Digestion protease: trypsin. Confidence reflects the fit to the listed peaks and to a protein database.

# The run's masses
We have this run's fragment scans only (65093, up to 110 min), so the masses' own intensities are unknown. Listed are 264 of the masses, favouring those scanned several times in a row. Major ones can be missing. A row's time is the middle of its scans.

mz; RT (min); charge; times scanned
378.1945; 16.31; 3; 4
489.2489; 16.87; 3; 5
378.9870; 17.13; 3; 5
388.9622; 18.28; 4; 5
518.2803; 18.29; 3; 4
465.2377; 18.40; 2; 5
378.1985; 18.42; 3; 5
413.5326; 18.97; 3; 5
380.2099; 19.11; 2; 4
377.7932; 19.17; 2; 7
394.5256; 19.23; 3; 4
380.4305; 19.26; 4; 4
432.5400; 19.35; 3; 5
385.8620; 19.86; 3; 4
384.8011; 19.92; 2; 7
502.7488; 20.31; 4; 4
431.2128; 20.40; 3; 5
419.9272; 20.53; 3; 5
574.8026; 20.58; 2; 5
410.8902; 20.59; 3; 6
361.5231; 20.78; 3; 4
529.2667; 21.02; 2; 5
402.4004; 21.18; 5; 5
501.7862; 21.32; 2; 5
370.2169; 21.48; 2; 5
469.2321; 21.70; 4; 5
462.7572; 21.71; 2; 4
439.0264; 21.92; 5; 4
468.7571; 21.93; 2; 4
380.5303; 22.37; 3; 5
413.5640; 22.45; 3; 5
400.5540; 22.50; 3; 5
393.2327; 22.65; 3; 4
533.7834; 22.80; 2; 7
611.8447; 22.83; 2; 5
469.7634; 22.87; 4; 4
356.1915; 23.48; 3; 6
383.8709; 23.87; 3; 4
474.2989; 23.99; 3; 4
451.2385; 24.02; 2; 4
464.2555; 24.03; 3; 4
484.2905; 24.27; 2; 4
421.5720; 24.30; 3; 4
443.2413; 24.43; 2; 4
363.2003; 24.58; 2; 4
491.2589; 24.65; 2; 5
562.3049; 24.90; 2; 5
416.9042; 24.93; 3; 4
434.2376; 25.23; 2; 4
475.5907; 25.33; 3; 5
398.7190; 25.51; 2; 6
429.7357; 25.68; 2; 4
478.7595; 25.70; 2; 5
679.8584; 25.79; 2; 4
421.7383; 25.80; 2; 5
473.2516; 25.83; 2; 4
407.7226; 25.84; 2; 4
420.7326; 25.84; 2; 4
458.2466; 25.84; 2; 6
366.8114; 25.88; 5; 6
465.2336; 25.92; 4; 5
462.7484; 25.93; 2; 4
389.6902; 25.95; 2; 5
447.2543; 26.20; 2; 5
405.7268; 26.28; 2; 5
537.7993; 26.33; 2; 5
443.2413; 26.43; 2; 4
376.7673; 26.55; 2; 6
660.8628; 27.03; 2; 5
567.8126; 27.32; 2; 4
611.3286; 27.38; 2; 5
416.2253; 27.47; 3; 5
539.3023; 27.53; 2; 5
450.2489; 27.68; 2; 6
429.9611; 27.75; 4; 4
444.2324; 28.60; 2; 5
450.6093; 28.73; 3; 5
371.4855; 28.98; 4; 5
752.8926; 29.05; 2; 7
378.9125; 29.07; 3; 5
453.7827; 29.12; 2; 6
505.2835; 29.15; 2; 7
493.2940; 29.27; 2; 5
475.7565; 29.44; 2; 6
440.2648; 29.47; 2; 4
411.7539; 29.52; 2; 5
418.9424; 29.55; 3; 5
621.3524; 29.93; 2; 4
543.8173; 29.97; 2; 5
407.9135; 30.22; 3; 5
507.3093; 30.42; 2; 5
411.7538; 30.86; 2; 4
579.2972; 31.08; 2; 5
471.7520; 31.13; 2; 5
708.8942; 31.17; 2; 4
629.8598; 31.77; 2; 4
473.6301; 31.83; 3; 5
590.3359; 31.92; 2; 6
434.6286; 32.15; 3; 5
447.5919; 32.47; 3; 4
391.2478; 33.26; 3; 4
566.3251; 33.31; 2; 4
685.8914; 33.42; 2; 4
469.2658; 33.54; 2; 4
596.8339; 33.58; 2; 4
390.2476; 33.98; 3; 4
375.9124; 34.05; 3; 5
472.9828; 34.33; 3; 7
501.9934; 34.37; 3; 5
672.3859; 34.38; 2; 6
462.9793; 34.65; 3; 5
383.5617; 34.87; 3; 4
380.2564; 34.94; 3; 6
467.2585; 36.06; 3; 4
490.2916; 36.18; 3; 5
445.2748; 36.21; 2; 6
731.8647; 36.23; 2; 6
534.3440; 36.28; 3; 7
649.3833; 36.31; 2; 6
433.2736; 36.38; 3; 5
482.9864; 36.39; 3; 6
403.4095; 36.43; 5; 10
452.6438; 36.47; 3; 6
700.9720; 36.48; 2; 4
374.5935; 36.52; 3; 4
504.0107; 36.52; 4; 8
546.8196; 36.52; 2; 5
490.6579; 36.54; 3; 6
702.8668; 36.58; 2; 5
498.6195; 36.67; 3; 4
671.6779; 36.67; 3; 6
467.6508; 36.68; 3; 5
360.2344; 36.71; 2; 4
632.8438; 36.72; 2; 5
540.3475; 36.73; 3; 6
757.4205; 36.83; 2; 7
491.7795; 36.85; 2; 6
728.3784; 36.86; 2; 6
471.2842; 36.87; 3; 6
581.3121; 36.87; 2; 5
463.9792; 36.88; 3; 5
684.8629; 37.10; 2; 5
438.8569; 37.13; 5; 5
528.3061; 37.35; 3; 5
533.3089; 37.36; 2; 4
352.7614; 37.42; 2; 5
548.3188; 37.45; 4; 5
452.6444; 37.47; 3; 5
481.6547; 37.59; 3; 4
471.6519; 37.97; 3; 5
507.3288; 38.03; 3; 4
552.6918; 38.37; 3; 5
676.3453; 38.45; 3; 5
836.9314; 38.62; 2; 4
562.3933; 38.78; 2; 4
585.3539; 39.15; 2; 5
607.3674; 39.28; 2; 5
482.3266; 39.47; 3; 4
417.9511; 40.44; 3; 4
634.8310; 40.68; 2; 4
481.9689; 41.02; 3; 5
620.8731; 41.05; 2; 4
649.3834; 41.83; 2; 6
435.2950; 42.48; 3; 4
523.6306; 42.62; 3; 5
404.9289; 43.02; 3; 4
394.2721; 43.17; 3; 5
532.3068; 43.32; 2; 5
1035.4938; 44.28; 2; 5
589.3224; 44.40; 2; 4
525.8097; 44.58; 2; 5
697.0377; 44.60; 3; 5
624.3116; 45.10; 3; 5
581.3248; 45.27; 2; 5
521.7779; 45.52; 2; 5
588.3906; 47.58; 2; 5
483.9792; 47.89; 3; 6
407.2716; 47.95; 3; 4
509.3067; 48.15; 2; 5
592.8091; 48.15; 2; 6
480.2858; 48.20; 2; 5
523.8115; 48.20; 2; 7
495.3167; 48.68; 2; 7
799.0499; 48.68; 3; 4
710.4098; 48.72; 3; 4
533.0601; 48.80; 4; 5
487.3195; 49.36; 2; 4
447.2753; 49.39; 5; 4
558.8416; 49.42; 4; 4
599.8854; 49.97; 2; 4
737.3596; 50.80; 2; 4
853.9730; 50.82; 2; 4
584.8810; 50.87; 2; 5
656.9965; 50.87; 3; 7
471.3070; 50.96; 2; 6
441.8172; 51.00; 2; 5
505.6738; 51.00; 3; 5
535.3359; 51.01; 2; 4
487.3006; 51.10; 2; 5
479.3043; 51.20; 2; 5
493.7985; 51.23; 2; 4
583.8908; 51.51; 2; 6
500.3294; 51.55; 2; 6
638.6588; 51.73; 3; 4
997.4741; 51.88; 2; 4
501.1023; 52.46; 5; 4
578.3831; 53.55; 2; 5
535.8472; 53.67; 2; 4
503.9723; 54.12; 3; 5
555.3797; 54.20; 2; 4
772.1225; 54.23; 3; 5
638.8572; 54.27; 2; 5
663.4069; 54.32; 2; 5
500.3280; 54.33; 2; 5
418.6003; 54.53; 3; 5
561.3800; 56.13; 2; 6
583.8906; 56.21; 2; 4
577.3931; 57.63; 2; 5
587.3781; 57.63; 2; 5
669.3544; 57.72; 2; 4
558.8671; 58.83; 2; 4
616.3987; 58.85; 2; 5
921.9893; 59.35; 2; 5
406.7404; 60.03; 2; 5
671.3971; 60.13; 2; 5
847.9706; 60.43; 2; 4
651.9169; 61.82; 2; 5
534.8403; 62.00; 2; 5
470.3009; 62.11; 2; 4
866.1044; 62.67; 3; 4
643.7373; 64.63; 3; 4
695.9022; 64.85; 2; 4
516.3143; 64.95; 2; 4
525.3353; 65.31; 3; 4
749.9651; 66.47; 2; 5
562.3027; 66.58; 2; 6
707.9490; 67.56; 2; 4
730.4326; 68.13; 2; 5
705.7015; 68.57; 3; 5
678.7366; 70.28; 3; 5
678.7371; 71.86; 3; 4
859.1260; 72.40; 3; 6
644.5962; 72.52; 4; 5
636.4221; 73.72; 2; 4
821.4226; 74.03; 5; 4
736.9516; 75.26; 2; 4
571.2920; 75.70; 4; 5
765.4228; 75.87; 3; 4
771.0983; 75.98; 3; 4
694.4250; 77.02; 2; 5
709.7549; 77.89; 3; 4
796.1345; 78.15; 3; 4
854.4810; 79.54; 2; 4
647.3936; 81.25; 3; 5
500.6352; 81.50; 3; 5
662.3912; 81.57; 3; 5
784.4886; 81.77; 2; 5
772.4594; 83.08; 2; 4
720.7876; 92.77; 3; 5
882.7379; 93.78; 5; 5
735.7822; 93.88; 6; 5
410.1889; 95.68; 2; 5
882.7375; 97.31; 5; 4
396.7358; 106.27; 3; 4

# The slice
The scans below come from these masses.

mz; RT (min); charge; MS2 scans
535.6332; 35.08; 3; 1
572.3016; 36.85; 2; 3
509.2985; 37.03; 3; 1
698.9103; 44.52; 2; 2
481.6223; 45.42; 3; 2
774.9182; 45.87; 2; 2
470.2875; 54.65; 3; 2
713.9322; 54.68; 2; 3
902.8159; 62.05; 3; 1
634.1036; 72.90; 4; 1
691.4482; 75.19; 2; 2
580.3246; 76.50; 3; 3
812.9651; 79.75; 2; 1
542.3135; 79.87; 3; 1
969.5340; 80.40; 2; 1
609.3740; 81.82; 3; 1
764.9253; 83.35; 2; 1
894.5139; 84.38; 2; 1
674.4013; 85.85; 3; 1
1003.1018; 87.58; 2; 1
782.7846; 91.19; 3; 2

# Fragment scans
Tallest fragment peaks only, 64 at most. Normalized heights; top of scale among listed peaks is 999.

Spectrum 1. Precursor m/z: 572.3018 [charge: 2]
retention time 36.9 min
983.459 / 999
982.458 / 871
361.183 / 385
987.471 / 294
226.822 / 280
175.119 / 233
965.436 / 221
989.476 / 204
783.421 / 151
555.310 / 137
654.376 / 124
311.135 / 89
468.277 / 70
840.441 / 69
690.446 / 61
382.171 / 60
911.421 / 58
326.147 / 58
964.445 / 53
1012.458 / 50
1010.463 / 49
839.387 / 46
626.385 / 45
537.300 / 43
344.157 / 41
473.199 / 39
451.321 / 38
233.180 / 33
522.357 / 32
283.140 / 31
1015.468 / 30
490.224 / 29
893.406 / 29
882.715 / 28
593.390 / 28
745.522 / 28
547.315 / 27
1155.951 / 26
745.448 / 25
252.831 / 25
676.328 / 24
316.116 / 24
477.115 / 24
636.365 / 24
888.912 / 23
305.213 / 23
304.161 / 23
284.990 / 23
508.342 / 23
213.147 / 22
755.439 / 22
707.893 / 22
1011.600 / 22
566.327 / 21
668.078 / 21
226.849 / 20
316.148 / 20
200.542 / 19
Best match: [TMTpro]-YSVEGER (confidence 0.99)
Matched peaks: [(175.12, "y_1"), (304.16, "y_2"), (361.18, "y_3"), (490.22, "y_4"), (676.33, "y_6"), (468.28, "b_1"), (555.31, "b_2"), (654.38, "b_3"), (783.42, "b_4"), (840.44, "b_5"), (344.16, "y_3-NH3"), (473.20, "y_4-NH3"), (537.30, "b_2-H2O"), (636.37, "b_3-H2O"), (626.39, "a_3"), (316.12, "EGE internal"), (316.15, "SVE internal"), (305.21, "cleaved tag")]

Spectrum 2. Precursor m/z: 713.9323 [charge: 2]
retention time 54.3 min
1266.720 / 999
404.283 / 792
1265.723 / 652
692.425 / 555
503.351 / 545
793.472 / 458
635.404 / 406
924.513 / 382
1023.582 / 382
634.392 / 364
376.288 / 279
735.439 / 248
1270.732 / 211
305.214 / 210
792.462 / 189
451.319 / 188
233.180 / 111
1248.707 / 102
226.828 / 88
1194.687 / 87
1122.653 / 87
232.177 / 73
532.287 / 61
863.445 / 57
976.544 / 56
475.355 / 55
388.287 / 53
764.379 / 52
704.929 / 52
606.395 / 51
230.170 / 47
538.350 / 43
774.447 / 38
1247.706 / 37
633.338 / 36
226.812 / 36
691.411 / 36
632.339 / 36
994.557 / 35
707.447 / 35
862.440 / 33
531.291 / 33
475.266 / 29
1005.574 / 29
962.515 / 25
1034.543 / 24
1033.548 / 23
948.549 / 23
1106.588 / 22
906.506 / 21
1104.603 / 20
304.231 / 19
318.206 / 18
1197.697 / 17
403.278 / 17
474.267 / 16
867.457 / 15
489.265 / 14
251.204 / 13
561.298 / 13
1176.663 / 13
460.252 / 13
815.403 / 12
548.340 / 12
Best match: [TMTpro]-VVMTGPSK[TMTpro] (confidence 0.99)
Matched peaks: [(451.32, "y_1"), (538.35, "y_2"), (635.40, "y_3"), (692.43, "y_4"), (793.47, "y_5"), (924.51, "y_6"), (1023.58, "y_7"), (404.28, "b_1"), (503.35, "b_2"), (634.39, "b_3"), (735.44, "b_4"), (792.46, "b_5"), (976.54, "b_7"), (906.51, "y_6-H2O"), (1005.57, "y_7-H2O"), (774.45, "b_5-H2O"), (376.29, "a_1"), (475.36, "a_2"), (606.40, "a_3"), (707.45, "a_4"), (948.55, "a_7"), (704.93, "parent-H2O++"), (305.21, "cleaved tag")]

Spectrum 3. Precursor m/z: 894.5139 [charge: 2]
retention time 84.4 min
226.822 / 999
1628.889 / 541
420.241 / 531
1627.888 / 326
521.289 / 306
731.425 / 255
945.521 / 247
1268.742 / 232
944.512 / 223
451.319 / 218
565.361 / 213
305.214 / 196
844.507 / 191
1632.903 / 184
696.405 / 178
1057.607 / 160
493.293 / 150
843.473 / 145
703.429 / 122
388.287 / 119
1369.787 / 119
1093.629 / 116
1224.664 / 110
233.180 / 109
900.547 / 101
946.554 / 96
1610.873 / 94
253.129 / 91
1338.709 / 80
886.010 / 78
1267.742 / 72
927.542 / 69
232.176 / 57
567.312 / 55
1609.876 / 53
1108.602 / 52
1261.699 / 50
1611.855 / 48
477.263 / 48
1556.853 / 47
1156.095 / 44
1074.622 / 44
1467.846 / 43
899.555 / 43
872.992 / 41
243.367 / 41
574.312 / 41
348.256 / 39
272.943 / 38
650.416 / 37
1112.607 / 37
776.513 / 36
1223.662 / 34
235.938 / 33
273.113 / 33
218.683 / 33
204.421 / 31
Best match: [TMTpro]-DTPILTFMNK[TMTpro] (confidence 0.99)
Matched peaks: [(451.32, "y_1"), (565.36, "y_2"), (696.41, "y_3"), (843.47, "y_4"), (944.51, "y_5"), (1057.61, "y_6"), (1267.74, "y_8"), (420.24, "b_1"), (521.29, "b_2"), (731.43, "b_4"), (844.51, "b_5"), (1223.66, "b_8"), (927.54, "b_6-H2O"), (1074.62, "b_7-H2O"), (493.29, "a_2"), (703.43, "a_4"), (886.01, "parent-NH3++"), (305.21, "cleaved tag"), (945.52, "y_5 isotope")]

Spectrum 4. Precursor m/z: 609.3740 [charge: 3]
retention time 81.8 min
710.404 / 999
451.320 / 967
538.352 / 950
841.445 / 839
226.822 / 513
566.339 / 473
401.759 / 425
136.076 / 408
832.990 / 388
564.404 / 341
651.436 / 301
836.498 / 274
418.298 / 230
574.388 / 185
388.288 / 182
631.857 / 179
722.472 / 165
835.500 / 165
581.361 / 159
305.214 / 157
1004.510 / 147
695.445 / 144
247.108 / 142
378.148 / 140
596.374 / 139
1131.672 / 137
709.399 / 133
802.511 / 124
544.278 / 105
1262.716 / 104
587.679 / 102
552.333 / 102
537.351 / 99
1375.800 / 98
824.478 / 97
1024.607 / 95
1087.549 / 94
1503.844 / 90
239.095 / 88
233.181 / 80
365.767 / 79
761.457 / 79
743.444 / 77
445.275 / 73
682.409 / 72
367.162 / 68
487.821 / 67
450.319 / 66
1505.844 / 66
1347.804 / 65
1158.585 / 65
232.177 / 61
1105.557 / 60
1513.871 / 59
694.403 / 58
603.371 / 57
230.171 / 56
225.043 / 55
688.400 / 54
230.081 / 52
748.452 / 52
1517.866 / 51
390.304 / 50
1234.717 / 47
Best match: [TMTpro]-RIIDSLEMLK[TMTpro] (confidence 0.99)
Matched peaks: [(451.32, "y_1"), (564.40, "y_2"), (695.45, "y_3"), (1024.61, "y_6"), (802.51, "b_4"), (401.76, "b_4++"), (445.28, "b_5++"), (1131.67, "b_7"), (566.34, "b_7++"), (1262.72, "b_8"), (631.86, "b_8++"), (1375.80, "b_9"), (688.40, "b_9++"), (1234.72, "a_8"), (1347.80, "a_9"), (603.37, "parent-H2O+++"), (305.21, "cleaved tag")]
Likely co-fragmented peptide: [TMTpro]-IYEMYTAISK[TMTpro] (3+), giving y_2 538.35, b_2 581.36, y_3 651.44, b_3 710.40, y_4 722.47, b_4 841.45, b_5 1004.51, b_6 1105.56

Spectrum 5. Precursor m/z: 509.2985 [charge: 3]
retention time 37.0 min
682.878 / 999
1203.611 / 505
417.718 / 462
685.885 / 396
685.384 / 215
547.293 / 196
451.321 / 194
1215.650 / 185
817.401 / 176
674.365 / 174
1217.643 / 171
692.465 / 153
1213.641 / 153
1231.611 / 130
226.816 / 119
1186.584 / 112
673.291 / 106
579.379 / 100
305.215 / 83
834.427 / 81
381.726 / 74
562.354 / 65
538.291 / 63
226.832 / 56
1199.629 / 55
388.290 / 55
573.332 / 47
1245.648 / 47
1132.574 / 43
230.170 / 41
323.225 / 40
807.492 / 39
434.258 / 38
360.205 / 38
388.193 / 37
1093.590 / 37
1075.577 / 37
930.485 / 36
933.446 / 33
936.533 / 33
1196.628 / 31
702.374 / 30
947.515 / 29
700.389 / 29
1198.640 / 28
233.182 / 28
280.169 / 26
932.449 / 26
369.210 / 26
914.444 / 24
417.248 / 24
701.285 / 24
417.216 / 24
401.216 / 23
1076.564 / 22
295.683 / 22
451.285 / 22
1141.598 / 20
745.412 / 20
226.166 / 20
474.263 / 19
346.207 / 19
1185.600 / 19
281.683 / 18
Best match: [TMTpro]-EREDLQK[TMTpro] (confidence 0.99)
Matched peaks: [(451.32, "y_1"), (226.17, "y_1++"), (579.38, "y_2"), (692.47, "y_3"), (807.49, "y_4"), (936.53, "y_5"), (434.26, "b_1"), (295.68, "b_2++"), (360.21, "b_3++"), (834.43, "b_4"), (417.72, "b_4++"), (947.52, "b_5"), (474.26, "b_5++"), (1075.58, "b_6"), (538.29, "b_6++"), (281.68, "y_2-NH3++"), (573.33, "b_2-NH3"), (702.37, "b_3-NH3"), (817.40, "b_4-NH3"), (930.49, "b_5-NH3"), (305.22, "cleaved tag")]

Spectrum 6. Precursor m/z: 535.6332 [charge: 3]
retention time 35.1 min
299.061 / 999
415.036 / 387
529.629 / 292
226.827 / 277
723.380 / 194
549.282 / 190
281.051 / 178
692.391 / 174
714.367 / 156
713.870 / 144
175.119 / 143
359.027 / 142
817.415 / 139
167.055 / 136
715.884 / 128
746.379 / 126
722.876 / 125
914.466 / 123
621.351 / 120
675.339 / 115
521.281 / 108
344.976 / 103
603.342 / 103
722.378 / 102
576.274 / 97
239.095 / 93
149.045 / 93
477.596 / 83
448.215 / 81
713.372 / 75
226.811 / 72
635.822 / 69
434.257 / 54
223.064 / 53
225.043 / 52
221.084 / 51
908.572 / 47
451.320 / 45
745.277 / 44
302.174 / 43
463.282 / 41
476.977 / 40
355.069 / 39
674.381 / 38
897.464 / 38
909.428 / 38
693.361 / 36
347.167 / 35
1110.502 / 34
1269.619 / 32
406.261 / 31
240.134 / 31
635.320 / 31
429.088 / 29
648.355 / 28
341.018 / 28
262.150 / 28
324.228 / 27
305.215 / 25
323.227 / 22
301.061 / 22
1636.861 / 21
Best match: unassigned
A peptide near this m/z would explain some peaks: [TMTpro]-GTASAPAAVQTGDR (3+), giving y_1 175.12, y_3 347.17, y_4 448.22, b_2 463.28, y_5 576.27, b_4 621.35, y_6 675.34, b_5 692.39, y_7 746.38, y_8 817.42, y_9 914.47

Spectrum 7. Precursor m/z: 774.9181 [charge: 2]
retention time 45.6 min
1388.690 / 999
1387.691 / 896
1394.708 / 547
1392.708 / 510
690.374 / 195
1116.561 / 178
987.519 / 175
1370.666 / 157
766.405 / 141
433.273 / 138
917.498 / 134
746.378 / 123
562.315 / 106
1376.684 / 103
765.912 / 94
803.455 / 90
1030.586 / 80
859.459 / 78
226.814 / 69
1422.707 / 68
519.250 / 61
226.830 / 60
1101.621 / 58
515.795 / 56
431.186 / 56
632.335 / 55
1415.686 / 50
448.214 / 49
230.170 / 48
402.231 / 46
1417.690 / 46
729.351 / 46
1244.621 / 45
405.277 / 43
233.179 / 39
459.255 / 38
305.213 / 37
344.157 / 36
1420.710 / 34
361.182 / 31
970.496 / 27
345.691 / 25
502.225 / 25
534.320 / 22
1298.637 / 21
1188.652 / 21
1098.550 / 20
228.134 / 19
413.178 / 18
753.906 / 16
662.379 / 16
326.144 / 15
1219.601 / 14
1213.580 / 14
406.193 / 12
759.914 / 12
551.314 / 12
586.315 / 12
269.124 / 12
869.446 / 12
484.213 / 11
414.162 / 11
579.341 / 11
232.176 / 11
Best match: [TMTpro]-QEQINLASGER (confidence 0.99)
Matched peaks: [(361.18, "y_3"), (448.21, "y_4"), (519.25, "y_5"), (632.34, "y_6"), (746.38, "y_7"), (859.46, "y_8"), (987.52, "y_9"), (1116.56, "y_10"), (433.27, "b_1"), (562.32, "b_2"), (690.37, "b_3"), (803.46, "b_4"), (917.50, "b_5"), (1030.59, "b_6"), (1101.62, "b_7"), (1188.65, "b_8"), (344.16, "y_3-NH3"), (431.19, "y_4-NH3"), (502.23, "y_5-NH3"), (729.35, "y_7-NH3"), (970.50, "y_9-NH3"), (1098.55, "y_10-H2O"), (405.28, "a_1"), (534.32, "a_2"), (662.38, "a_3"), (765.91, "parent-H2O++"), (766.41, "parent-NH3++"), (305.21, "cleaved tag")]

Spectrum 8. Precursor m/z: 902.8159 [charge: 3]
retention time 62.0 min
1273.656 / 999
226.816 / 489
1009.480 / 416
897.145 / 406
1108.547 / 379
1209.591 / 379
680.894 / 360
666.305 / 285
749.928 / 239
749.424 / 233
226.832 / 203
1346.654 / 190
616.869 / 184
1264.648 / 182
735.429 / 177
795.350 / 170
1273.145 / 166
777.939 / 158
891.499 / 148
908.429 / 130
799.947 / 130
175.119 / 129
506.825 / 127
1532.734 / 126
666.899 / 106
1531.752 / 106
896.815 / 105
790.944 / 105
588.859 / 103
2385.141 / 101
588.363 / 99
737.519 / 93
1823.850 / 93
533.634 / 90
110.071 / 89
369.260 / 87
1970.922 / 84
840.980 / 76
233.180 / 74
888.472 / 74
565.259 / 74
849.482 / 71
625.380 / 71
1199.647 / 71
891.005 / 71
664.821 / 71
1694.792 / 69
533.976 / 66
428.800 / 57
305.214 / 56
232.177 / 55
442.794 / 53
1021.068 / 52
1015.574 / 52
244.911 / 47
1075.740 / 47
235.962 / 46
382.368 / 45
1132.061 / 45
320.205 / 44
Best match: [TMTpro]-K[TMTpro]FQYGQHTVTLETGMMAR (confidence 0.99)
Matched peaks: [(175.12, "y_1"), (565.26, "y_5"), (666.31, "y_6"), (795.35, "y_7"), (908.43, "y_8"), (1009.48, "y_9"), (1108.55, "y_10"), (1209.59, "y_11"), (1346.65, "y_12"), (1531.75, "y_14"), (1694.79, "y_15"), (737.52, "b_1"), (369.26, "b_1++"), (442.79, "b_2++"), (506.83, "b_3++"), (588.36, "b_4++"), (616.87, "b_5++"), (680.89, "b_6++"), (749.42, "b_7++"), (799.95, "b_8++"), (849.48, "b_9++"), (1021.07, "b_12++"), (664.82, "y_12-H2O++"), (790.94, "b_8-H2O++"), (840.98, "b_9-NH3++"), (891.01, "b_10-H2O++"), (891.50, "b_10-NH3++"), (896.82, "parent-H2O+++"), (897.15, "parent-NH3+++"), (110.07, "imm H"), (305.21, "cleaved tag"), (588.86, "b_4++ isotope"), (749.93, "b_7++ isotope")]

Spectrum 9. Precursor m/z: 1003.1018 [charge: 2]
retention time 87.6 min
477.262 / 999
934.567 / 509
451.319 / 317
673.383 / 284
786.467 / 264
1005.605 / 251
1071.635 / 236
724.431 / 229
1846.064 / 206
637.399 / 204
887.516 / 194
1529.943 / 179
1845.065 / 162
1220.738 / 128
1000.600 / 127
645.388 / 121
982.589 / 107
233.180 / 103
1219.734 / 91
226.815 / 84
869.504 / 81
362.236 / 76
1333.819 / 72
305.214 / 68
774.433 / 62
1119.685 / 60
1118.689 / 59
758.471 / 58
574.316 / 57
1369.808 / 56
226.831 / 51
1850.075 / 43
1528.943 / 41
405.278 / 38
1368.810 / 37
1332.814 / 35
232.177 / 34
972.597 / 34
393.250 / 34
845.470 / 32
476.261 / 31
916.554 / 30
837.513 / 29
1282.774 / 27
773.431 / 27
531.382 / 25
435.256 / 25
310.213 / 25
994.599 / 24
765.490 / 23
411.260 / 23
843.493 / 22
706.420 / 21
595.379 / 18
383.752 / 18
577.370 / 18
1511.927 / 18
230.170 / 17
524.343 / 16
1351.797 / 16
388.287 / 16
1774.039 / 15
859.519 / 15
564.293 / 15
Best match: [TMTpro]-GDPVITIAPLSWK[TMTpro] (confidence 0.99)
Matched peaks: [(451.32, "y_1"), (637.40, "y_2"), (724.43, "y_3"), (837.51, "y_4"), (934.57, "y_5"), (1005.61, "y_6"), (1118.69, "y_7"), (1219.73, "y_8"), (1332.81, "y_9"), (1528.94, "y_11"), (362.24, "b_1"), (477.26, "b_2"), (574.32, "b_3"), (673.38, "b_4"), (786.47, "b_5"), (887.52, "b_6"), (1000.60, "b_7"), (1071.64, "b_8"), (1368.81, "b_11"), (706.42, "y_3-H2O"), (916.55, "y_5-H2O"), (1511.93, "y_11-NH3"), (869.50, "b_6-H2O"), (982.59, "b_7-H2O"), (645.39, "a_4"), (758.47, "a_5"), (859.52, "a_6"), (972.60, "a_7"), (310.21, "PVI internal"), (411.26, "PVIT internal"), (524.34, "PVITI internal"), (595.38, "PVITIA internal"), (305.21, "cleaved tag"), (1119.69, "y_7 isotope"), (1220.74, "y_8 isotope"), (1369.81, "b_11 isotope")]

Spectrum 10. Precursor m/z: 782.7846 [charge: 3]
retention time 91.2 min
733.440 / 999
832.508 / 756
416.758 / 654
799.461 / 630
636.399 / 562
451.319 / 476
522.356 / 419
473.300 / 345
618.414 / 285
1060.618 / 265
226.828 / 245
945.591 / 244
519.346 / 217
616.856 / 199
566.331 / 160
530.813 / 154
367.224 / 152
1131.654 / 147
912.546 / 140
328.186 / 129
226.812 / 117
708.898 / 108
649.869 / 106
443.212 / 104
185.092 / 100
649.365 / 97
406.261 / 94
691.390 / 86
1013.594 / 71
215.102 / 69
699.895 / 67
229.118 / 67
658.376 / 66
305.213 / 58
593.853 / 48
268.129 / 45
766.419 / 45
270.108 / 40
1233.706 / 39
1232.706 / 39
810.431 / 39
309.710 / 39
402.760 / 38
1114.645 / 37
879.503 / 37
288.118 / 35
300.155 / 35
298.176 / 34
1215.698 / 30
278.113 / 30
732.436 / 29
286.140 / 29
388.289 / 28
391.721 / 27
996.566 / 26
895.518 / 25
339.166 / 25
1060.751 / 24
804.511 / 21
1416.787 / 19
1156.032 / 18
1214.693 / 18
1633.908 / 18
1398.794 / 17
Best match: [TMTpro]-TIVDVLDATTTLYNAK[TMTpro] (confidence 0.99)
Matched peaks: [(451.32, "y_1"), (522.36, "y_2"), (636.40, "y_3"), (799.46, "y_4"), (912.55, "y_5"), (1013.59, "y_6"), (1114.65, "y_7"), (1215.70, "y_8"), (406.26, "b_1"), (519.35, "b_2"), (618.41, "b_3"), (733.44, "b_4"), (832.51, "b_5"), (945.59, "b_6"), (1060.62, "b_7"), (1131.65, "b_8"), (1232.71, "b_9"), (391.72, "y_4-NH3++"), (895.52, "y_5-NH3"), (996.57, "y_6-NH3"), (1214.69, "b_9-H2O"), (1416.79, "b_11-H2O"), (804.51, "a_5"), (215.10, "VD internal"), (229.12, "LD internal"), (270.11, "DAT-H2O internal"), (278.11, "YN internal"), (288.12, "DAT internal"), (300.16, "LDA internal"), (328.19, "IVD internal"), (443.21, "DVLD internal"), (305.21, "cleaved tag"), (1233.71, "b_9 isotope")]

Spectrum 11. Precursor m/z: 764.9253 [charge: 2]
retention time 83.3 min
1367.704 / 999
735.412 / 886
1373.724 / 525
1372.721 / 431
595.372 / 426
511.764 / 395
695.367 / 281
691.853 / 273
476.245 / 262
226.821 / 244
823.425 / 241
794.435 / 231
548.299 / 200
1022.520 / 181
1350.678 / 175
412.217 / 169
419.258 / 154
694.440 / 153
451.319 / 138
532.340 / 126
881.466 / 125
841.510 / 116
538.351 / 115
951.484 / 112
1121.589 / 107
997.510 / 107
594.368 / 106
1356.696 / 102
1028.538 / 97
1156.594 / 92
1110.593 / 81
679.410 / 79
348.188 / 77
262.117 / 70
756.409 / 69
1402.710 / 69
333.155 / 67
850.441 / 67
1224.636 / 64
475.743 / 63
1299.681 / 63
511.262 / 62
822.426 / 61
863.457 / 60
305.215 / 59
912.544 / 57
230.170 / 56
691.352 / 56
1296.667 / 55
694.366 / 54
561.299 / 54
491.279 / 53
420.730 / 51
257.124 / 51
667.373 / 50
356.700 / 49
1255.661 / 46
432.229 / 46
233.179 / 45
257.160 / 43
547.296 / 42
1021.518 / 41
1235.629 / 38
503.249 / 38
Best match: [TMTpro]-NLFDSFQVVR (confidence 0.99)
Matched peaks: [(735.41, "y_6"), (850.44, "y_7"), (997.51, "y_8"), (1110.59, "y_9"), (419.26, "b_1"), (532.34, "b_2"), (679.41, "b_3"), (794.44, "b_4"), (881.47, "b_5"), (1028.54, "b_6"), (1156.59, "b_7"), (1255.66, "b_8"), (257.16, "y_2-NH3"), (863.46, "b_5-H2O"), (756.41, "parent-NH3++"), (305.22, "cleaved tag")]

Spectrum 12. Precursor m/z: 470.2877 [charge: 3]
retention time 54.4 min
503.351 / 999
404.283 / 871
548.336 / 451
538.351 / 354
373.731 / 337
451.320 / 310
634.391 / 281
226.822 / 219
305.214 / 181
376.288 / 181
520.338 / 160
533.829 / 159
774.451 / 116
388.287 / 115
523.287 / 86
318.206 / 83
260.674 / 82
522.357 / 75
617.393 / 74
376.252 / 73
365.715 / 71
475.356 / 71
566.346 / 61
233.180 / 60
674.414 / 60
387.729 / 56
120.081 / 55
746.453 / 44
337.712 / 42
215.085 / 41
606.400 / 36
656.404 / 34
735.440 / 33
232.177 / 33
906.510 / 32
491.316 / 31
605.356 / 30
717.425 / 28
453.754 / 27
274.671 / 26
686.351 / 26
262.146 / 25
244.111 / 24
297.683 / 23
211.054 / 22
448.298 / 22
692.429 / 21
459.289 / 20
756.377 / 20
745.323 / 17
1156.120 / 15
Best match: unknown

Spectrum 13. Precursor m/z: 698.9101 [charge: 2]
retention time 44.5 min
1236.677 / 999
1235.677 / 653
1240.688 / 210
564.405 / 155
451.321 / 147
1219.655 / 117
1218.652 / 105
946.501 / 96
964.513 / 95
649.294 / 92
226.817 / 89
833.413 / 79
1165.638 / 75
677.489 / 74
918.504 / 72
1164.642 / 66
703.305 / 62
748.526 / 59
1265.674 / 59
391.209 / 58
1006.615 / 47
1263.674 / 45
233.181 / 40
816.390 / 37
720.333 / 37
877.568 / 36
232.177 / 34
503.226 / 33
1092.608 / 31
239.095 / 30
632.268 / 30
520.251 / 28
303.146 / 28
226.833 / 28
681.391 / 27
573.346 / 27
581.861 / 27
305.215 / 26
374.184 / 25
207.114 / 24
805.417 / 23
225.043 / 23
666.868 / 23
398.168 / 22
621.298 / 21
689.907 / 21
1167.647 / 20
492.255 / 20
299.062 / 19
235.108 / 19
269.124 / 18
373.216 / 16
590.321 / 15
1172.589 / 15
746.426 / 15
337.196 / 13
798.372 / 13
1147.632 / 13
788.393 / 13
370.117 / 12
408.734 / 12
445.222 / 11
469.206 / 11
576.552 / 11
Best match: AYREEAIIK[TMTpro] (confidence 0.99)
Matched peaks: [(451.32, "y_1"), (564.41, "y_2"), (677.49, "y_3"), (748.53, "y_4"), (877.57, "y_5"), (1006.62, "y_6"), (581.86, "y_7++"), (235.11, "b_2"), (391.21, "b_3"), (520.25, "b_4"), (649.29, "b_5"), (720.33, "b_6"), (833.41, "b_7"), (946.50, "b_8"), (573.35, "y_7-NH3++"), (374.18, "b_3-NH3"), (503.23, "b_4-NH3"), (632.27, "b_5-NH3"), (703.31, "b_6-NH3"), (816.39, "b_7-NH3"), (207.11, "a_2"), (492.26, "a_4"), (621.30, "a_5"), (805.42, "a_7"), (918.50, "a_8"), (689.91, "parent-H2O++"), (305.22, "cleaved tag")]

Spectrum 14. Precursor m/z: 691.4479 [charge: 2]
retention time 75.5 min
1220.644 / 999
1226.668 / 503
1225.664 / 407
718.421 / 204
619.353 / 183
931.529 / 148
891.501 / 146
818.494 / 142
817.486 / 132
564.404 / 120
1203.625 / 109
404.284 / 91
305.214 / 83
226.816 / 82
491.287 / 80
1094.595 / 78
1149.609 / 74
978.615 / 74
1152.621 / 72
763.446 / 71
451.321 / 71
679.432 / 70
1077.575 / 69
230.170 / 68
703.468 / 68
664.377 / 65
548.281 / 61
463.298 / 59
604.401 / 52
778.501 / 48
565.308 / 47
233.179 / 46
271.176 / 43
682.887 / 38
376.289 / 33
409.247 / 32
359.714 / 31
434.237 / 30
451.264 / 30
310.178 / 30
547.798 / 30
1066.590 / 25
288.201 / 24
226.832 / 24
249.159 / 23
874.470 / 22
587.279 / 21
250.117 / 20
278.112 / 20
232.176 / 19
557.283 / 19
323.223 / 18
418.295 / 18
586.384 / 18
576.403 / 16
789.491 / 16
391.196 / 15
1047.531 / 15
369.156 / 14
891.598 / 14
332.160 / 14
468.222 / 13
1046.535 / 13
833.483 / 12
Best match: [TMTpro]-VSLVDLK[TMTpro] (confidence 0.98)
Matched peaks: [(451.32, "y_1"), (564.40, "y_2"), (679.43, "y_3"), (778.50, "y_4"), (978.62, "y_6"), (404.28, "b_1"), (604.40, "b_3"), (703.47, "b_4"), (818.49, "b_5"), (586.38, "b_3-H2O"), (376.29, "a_1"), (576.40, "a_3"), (305.21, "cleaved tag")]
Likely co-fragmented peptide: [TMTpro]-WQVVNYIR (2+), giving y_2 288.20, y_3 451.26, y_4 565.31, b_2 619.35, y_5 664.38, b_3 718.42, y_6 763.45, b_4 817.49, y_7 891.50, b_5 931.53, b_6 1094.60

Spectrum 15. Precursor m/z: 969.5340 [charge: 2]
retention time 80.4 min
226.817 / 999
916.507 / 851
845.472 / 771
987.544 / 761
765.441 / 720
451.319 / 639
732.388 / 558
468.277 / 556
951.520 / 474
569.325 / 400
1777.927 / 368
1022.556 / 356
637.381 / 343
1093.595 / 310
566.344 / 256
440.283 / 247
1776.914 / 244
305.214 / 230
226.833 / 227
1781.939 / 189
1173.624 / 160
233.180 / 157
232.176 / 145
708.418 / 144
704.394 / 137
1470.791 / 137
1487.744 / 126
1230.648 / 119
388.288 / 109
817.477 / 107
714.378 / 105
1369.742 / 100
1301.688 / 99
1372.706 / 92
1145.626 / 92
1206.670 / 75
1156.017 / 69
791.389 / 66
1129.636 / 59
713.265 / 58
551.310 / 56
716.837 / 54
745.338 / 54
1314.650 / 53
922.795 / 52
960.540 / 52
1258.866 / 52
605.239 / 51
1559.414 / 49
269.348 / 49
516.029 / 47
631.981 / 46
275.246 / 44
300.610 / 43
Best match: [TMTpro]-YTYLAAWGAADK[TMTpro] (confidence 0.99)
Matched peaks: [(451.32, "y_1"), (566.34, "y_2"), (637.38, "y_3"), (708.42, "y_4"), (765.44, "y_5"), (951.52, "y_6"), (1022.56, "y_7"), (1093.60, "y_8"), (1206.67, "y_9"), (1369.74, "y_10"), (1470.79, "y_11"), (468.28, "b_1"), (569.33, "b_2"), (732.39, "b_3"), (845.47, "b_4"), (916.51, "b_5"), (987.54, "b_6"), (1173.62, "b_7"), (1230.65, "b_8"), (1301.69, "b_9"), (1487.74, "b_11"), (551.31, "b_2-H2O"), (714.38, "b_3-H2O"), (440.28, "a_1"), (704.39, "a_3"), (817.48, "a_4"), (1145.63, "a_7"), (305.21, "cleaved tag")]

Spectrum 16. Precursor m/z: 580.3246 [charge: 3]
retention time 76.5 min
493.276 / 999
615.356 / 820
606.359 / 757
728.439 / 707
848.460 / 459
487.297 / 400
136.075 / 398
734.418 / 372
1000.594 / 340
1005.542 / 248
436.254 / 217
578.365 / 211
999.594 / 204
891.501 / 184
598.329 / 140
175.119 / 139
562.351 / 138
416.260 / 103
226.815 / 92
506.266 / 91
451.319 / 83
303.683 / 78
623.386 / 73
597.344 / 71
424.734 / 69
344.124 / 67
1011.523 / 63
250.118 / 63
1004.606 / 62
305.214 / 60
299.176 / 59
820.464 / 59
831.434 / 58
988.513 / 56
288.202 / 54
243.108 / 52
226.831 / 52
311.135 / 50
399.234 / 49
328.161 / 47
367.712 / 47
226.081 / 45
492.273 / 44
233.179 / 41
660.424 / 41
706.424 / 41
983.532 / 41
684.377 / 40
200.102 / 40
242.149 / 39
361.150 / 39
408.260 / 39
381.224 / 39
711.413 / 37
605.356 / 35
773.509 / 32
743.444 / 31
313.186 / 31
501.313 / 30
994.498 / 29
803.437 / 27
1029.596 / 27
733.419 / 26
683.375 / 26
Best match: [TMTpro]-MGLQNYLQAQIR (confidence 0.99)
Matched peaks: [(175.12, "y_1"), (288.20, "y_2"), (416.26, "y_3"), (487.30, "y_4"), (615.36, "y_5"), (728.44, "y_6"), (891.50, "y_7"), (1005.54, "y_8"), (436.25, "b_1"), (493.28, "b_2"), (606.36, "b_3"), (734.42, "b_4"), (848.46, "b_5"), (1011.52, "b_6"), (399.23, "y_3-NH3"), (598.33, "y_5-NH3"), (711.41, "y_6-NH3"), (988.51, "y_8-NH3"), (831.43, "b_5-NH3"), (994.50, "b_6-NH3"), (408.26, "a_1"), (578.37, "a_3"), (706.42, "a_4"), (820.46, "a_5"), (983.53, "a_6"), (200.10, "QA internal"), (242.15, "LQ internal"), (243.11, "QN internal"), (313.19, "LQA internal"), (328.16, "QAQ internal"), (136.08, "imm Y"), (305.21, "cleaved tag")]

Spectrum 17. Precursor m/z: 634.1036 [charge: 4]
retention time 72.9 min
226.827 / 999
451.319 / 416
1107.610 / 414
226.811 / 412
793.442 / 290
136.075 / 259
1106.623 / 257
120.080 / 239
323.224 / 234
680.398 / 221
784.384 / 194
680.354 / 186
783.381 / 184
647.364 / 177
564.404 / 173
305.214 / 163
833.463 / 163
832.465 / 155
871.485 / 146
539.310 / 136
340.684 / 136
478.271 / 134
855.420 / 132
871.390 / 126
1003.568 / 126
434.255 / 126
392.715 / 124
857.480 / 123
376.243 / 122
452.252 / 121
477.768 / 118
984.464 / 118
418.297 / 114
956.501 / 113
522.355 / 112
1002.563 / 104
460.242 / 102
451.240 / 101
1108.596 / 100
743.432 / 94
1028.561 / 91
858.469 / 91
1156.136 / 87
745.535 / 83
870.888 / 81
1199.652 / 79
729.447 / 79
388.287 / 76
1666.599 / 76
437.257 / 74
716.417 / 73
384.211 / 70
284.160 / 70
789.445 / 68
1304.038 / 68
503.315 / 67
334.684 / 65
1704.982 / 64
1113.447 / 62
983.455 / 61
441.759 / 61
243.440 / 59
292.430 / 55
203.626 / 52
Best match: no peptide assigned

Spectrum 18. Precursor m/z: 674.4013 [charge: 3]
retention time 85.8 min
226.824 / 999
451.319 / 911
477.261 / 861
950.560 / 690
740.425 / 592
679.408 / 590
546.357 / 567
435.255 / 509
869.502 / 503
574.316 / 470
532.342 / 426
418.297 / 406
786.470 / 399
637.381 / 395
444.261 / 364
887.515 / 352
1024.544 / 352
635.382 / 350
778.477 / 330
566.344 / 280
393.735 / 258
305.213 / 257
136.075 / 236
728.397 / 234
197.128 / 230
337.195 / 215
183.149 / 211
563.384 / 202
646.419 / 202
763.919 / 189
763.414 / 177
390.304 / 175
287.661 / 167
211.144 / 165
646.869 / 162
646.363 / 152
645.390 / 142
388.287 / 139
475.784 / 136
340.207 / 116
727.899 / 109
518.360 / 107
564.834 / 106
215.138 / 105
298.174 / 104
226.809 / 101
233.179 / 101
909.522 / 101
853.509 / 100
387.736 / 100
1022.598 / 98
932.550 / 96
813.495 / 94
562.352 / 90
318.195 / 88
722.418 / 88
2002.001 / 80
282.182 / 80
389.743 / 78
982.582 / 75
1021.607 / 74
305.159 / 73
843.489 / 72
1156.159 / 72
Compared with scan 9, the neutral mass is about 15.99 Da heavier. Recurring here: that scan's b_2, b_3, b_5, b_6 and y_1. Moved by the same mass: that scan's y_3 to 740.43, y_4 to 853.51, y_5 to 950.56, y_6 to 1021.61.
Best match: [TMTpro]-GDPVITIAPLSW[Oxidation]K[TMTpro] (confidence 0.75) / none of these (confidence 0.25)
Matched peaks: [(451.32, "y_1"), (740.43, "y_3"), (853.51, "y_4"), (950.56, "y_5"), (475.78, "y_5++"), (1021.61, "y_6"), (477.26, "b_2"), (574.32, "b_3"), (786.47, "b_5"), (887.52, "b_6"), (635.38, "y_2-H2O"), (722.42, "y_3-H2O"), (932.55, "y_5-H2O"), (869.50, "b_6-H2O"), (982.58, "b_7-H2O"), (282.18, "IAP internal"), (298.17, "PLS internal"), (305.21, "cleaved tag")]

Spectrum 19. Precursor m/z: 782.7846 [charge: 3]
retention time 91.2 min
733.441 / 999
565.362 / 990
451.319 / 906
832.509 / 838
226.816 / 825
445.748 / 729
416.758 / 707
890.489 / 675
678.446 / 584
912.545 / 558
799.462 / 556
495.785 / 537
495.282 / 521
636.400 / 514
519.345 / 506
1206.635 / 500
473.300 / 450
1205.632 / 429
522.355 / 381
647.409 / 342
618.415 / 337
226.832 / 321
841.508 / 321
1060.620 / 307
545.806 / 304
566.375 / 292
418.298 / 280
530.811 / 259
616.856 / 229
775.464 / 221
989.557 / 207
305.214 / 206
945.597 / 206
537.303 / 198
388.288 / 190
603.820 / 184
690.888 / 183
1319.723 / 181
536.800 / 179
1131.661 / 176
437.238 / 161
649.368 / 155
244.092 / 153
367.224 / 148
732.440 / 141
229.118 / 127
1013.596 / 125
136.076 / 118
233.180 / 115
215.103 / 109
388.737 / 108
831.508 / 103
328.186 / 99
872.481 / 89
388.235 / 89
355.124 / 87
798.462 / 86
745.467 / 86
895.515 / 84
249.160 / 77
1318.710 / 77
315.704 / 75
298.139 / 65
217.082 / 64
Same precursor as scan 10 and at about the same time. The peaks in common include that scan's b_7, b_8, y_1, y_2, y_3, y_4, y_5 and y_6.
Best match: [TMTpro]-TIVDVLDATTTLYNAK[TMTpro] (confidence 0.98)
Matched peaks: [(451.32, "y_1"), (522.36, "y_2"), (636.40, "y_3"), (799.46, "y_4"), (912.55, "y_5"), (1013.60, "y_6"), (519.35, "b_2"), (618.42, "b_3"), (733.44, "b_4"), (832.51, "b_5"), (945.60, "b_6"), (1060.62, "b_7"), (1131.66, "b_8"), (895.52, "y_5-NH3"), (328.19, "IVD internal"), (136.08, "imm Y"), (305.21, "cleaved tag")]

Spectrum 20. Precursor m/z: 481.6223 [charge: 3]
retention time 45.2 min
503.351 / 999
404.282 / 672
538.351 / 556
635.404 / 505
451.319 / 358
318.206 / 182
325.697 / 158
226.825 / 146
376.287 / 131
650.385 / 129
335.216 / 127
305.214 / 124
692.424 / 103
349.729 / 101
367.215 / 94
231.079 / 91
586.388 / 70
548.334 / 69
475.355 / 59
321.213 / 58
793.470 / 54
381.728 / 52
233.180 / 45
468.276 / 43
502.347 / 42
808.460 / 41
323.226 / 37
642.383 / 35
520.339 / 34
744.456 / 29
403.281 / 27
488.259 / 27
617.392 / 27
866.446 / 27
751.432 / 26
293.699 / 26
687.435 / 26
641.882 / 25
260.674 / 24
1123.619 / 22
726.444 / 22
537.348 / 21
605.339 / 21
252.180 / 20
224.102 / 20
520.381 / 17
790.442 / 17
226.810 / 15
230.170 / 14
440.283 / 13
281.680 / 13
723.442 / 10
Compared with scan 2, the neutral mass is about 16.00 Da heavier. The peaks in common include scan 2's b_1, b_2, y_1, y_2, y_3, y_4 and y_5. Shifted by that mass: that scan's b_3 to 650.39, b_4 to 751.43, b_5 to 808.46.
Best match: [TMTpro]-VVM[Oxidation]TGPSK[TMTpro] (confidence 0.99)
Matched peaks: [(451.32, "y_1"), (538.35, "y_2"), (635.40, "y_3"), (318.21, "y_3++"), (692.42, "y_4"), (793.47, "y_5"), (404.28, "b_1"), (503.35, "b_2"), (650.39, "b_3"), (751.43, "b_4"), (808.46, "b_5"), (520.34, "y_2-H2O"), (260.67, "y_2-H2O++"), (617.39, "y_3-H2O"), (586.39, "b_3-CH4SO"), (687.44, "b_4-CH4SO"), (744.46, "b_5-CH4SO"), (790.44, "b_5-H2O"), (376.29, "a_1"), (475.36, "a_2"), (723.44, "a_4"), (305.21, "cleaved tag")]

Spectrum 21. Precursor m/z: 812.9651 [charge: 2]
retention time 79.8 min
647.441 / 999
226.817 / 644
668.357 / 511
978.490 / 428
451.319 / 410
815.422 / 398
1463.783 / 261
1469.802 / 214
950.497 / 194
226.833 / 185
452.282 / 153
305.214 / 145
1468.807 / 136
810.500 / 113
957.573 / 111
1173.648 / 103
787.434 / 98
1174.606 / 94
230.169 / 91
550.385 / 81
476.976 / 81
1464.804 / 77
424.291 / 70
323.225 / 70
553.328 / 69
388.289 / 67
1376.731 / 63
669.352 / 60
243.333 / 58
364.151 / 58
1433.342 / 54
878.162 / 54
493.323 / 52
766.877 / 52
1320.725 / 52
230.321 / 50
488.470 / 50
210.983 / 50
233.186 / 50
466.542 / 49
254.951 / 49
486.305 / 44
Best match: [TMTpro]-FTDFYPVK[TMTpro] (confidence 0.99)
Matched peaks: [(451.32, "y_1"), (550.39, "y_2"), (647.44, "y_3"), (810.50, "y_4"), (957.57, "y_5"), (1173.65, "y_7"), (452.28, "b_1"), (553.33, "b_2"), (668.36, "b_3"), (815.42, "b_4"), (978.49, "b_5"), (1174.61, "b_7"), (424.29, "a_1"), (787.43, "a_4"), (950.50, "a_5"), (364.15, "TDF internal"), (305.21, "cleaved tag")]

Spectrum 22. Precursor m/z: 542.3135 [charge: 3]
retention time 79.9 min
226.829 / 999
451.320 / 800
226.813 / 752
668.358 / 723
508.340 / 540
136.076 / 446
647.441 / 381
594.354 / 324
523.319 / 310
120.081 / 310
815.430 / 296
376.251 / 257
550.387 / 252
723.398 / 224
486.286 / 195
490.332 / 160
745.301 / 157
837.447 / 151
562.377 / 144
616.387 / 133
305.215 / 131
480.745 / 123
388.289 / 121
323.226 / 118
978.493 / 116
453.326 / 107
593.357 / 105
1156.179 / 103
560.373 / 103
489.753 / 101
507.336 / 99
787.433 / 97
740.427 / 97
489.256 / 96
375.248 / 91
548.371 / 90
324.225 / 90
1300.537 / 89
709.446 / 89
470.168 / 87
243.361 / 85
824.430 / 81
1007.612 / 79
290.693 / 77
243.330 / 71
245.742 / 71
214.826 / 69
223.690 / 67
Same neutral mass as scan 21, at another charge and at about the same time. Shared peaks include that scan's b_3, b_4, b_5, y_1, y_2 and y_3.
Best match: [TMTpro]-FTDFYPVK[TMTpro] (confidence 0.95)
Matched peaks: [(451.32, "y_1"), (550.39, "y_2"), (647.44, "y_3"), (324.23, "y_3++"), (668.36, "b_3"), (815.43, "b_4"), (978.49, "b_5"), (787.43, "a_4"), (120.08, "imm F"), (136.08, "imm Y"), (305.22, "cleaved tag")]

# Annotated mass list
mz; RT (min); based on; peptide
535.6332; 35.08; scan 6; unassigned
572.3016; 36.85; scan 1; [TMTpro]-YSVEGER
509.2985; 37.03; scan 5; [TMTpro]-EREDLQK[TMTpro]
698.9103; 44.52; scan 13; AYREEAIIK[TMTpro]
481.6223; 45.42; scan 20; [TMTpro]-VVM[Oxidation]TGPSK[TMTpro]
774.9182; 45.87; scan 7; [TMTpro]-QEQINLASGER
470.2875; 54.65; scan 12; unassigned
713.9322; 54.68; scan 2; [TMTpro]-VVMTGPSK[TMTpro]
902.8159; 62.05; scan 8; [TMTpro]-K[TMTpro]FQYGQHTVTLETGMMAR
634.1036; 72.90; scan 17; unassigned
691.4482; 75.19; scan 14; [TMTpro]-VSLVDLK[TMTpro]
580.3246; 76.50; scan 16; [TMTpro]-MGLQNYLQAQIR
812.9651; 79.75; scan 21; [TMTpro]-FTDFYPVK[TMTpro]
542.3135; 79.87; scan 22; [TMTpro]-FTDFYPVK[TMTpro]
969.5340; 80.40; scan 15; [TMTpro]-YTYLAAWGAADK[TMTpro]
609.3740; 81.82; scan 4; [TMTpro]-RIIDSLEMLK[TMTpro]
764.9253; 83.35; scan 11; [TMTpro]-NLFDSFQVVR
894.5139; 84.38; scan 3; [TMTpro]-DTPILTFMNK[TMTpro]
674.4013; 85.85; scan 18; [TMTpro]-GDPVITIAPLSW[Oxidation]K[TMTpro] (uncertain)
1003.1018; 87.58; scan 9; [TMTpro]-GDPVITIAPLSWK[TMTpro]
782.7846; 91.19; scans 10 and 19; [TMTpro]-TIVDVLDATTTLYNAK[TMTpro]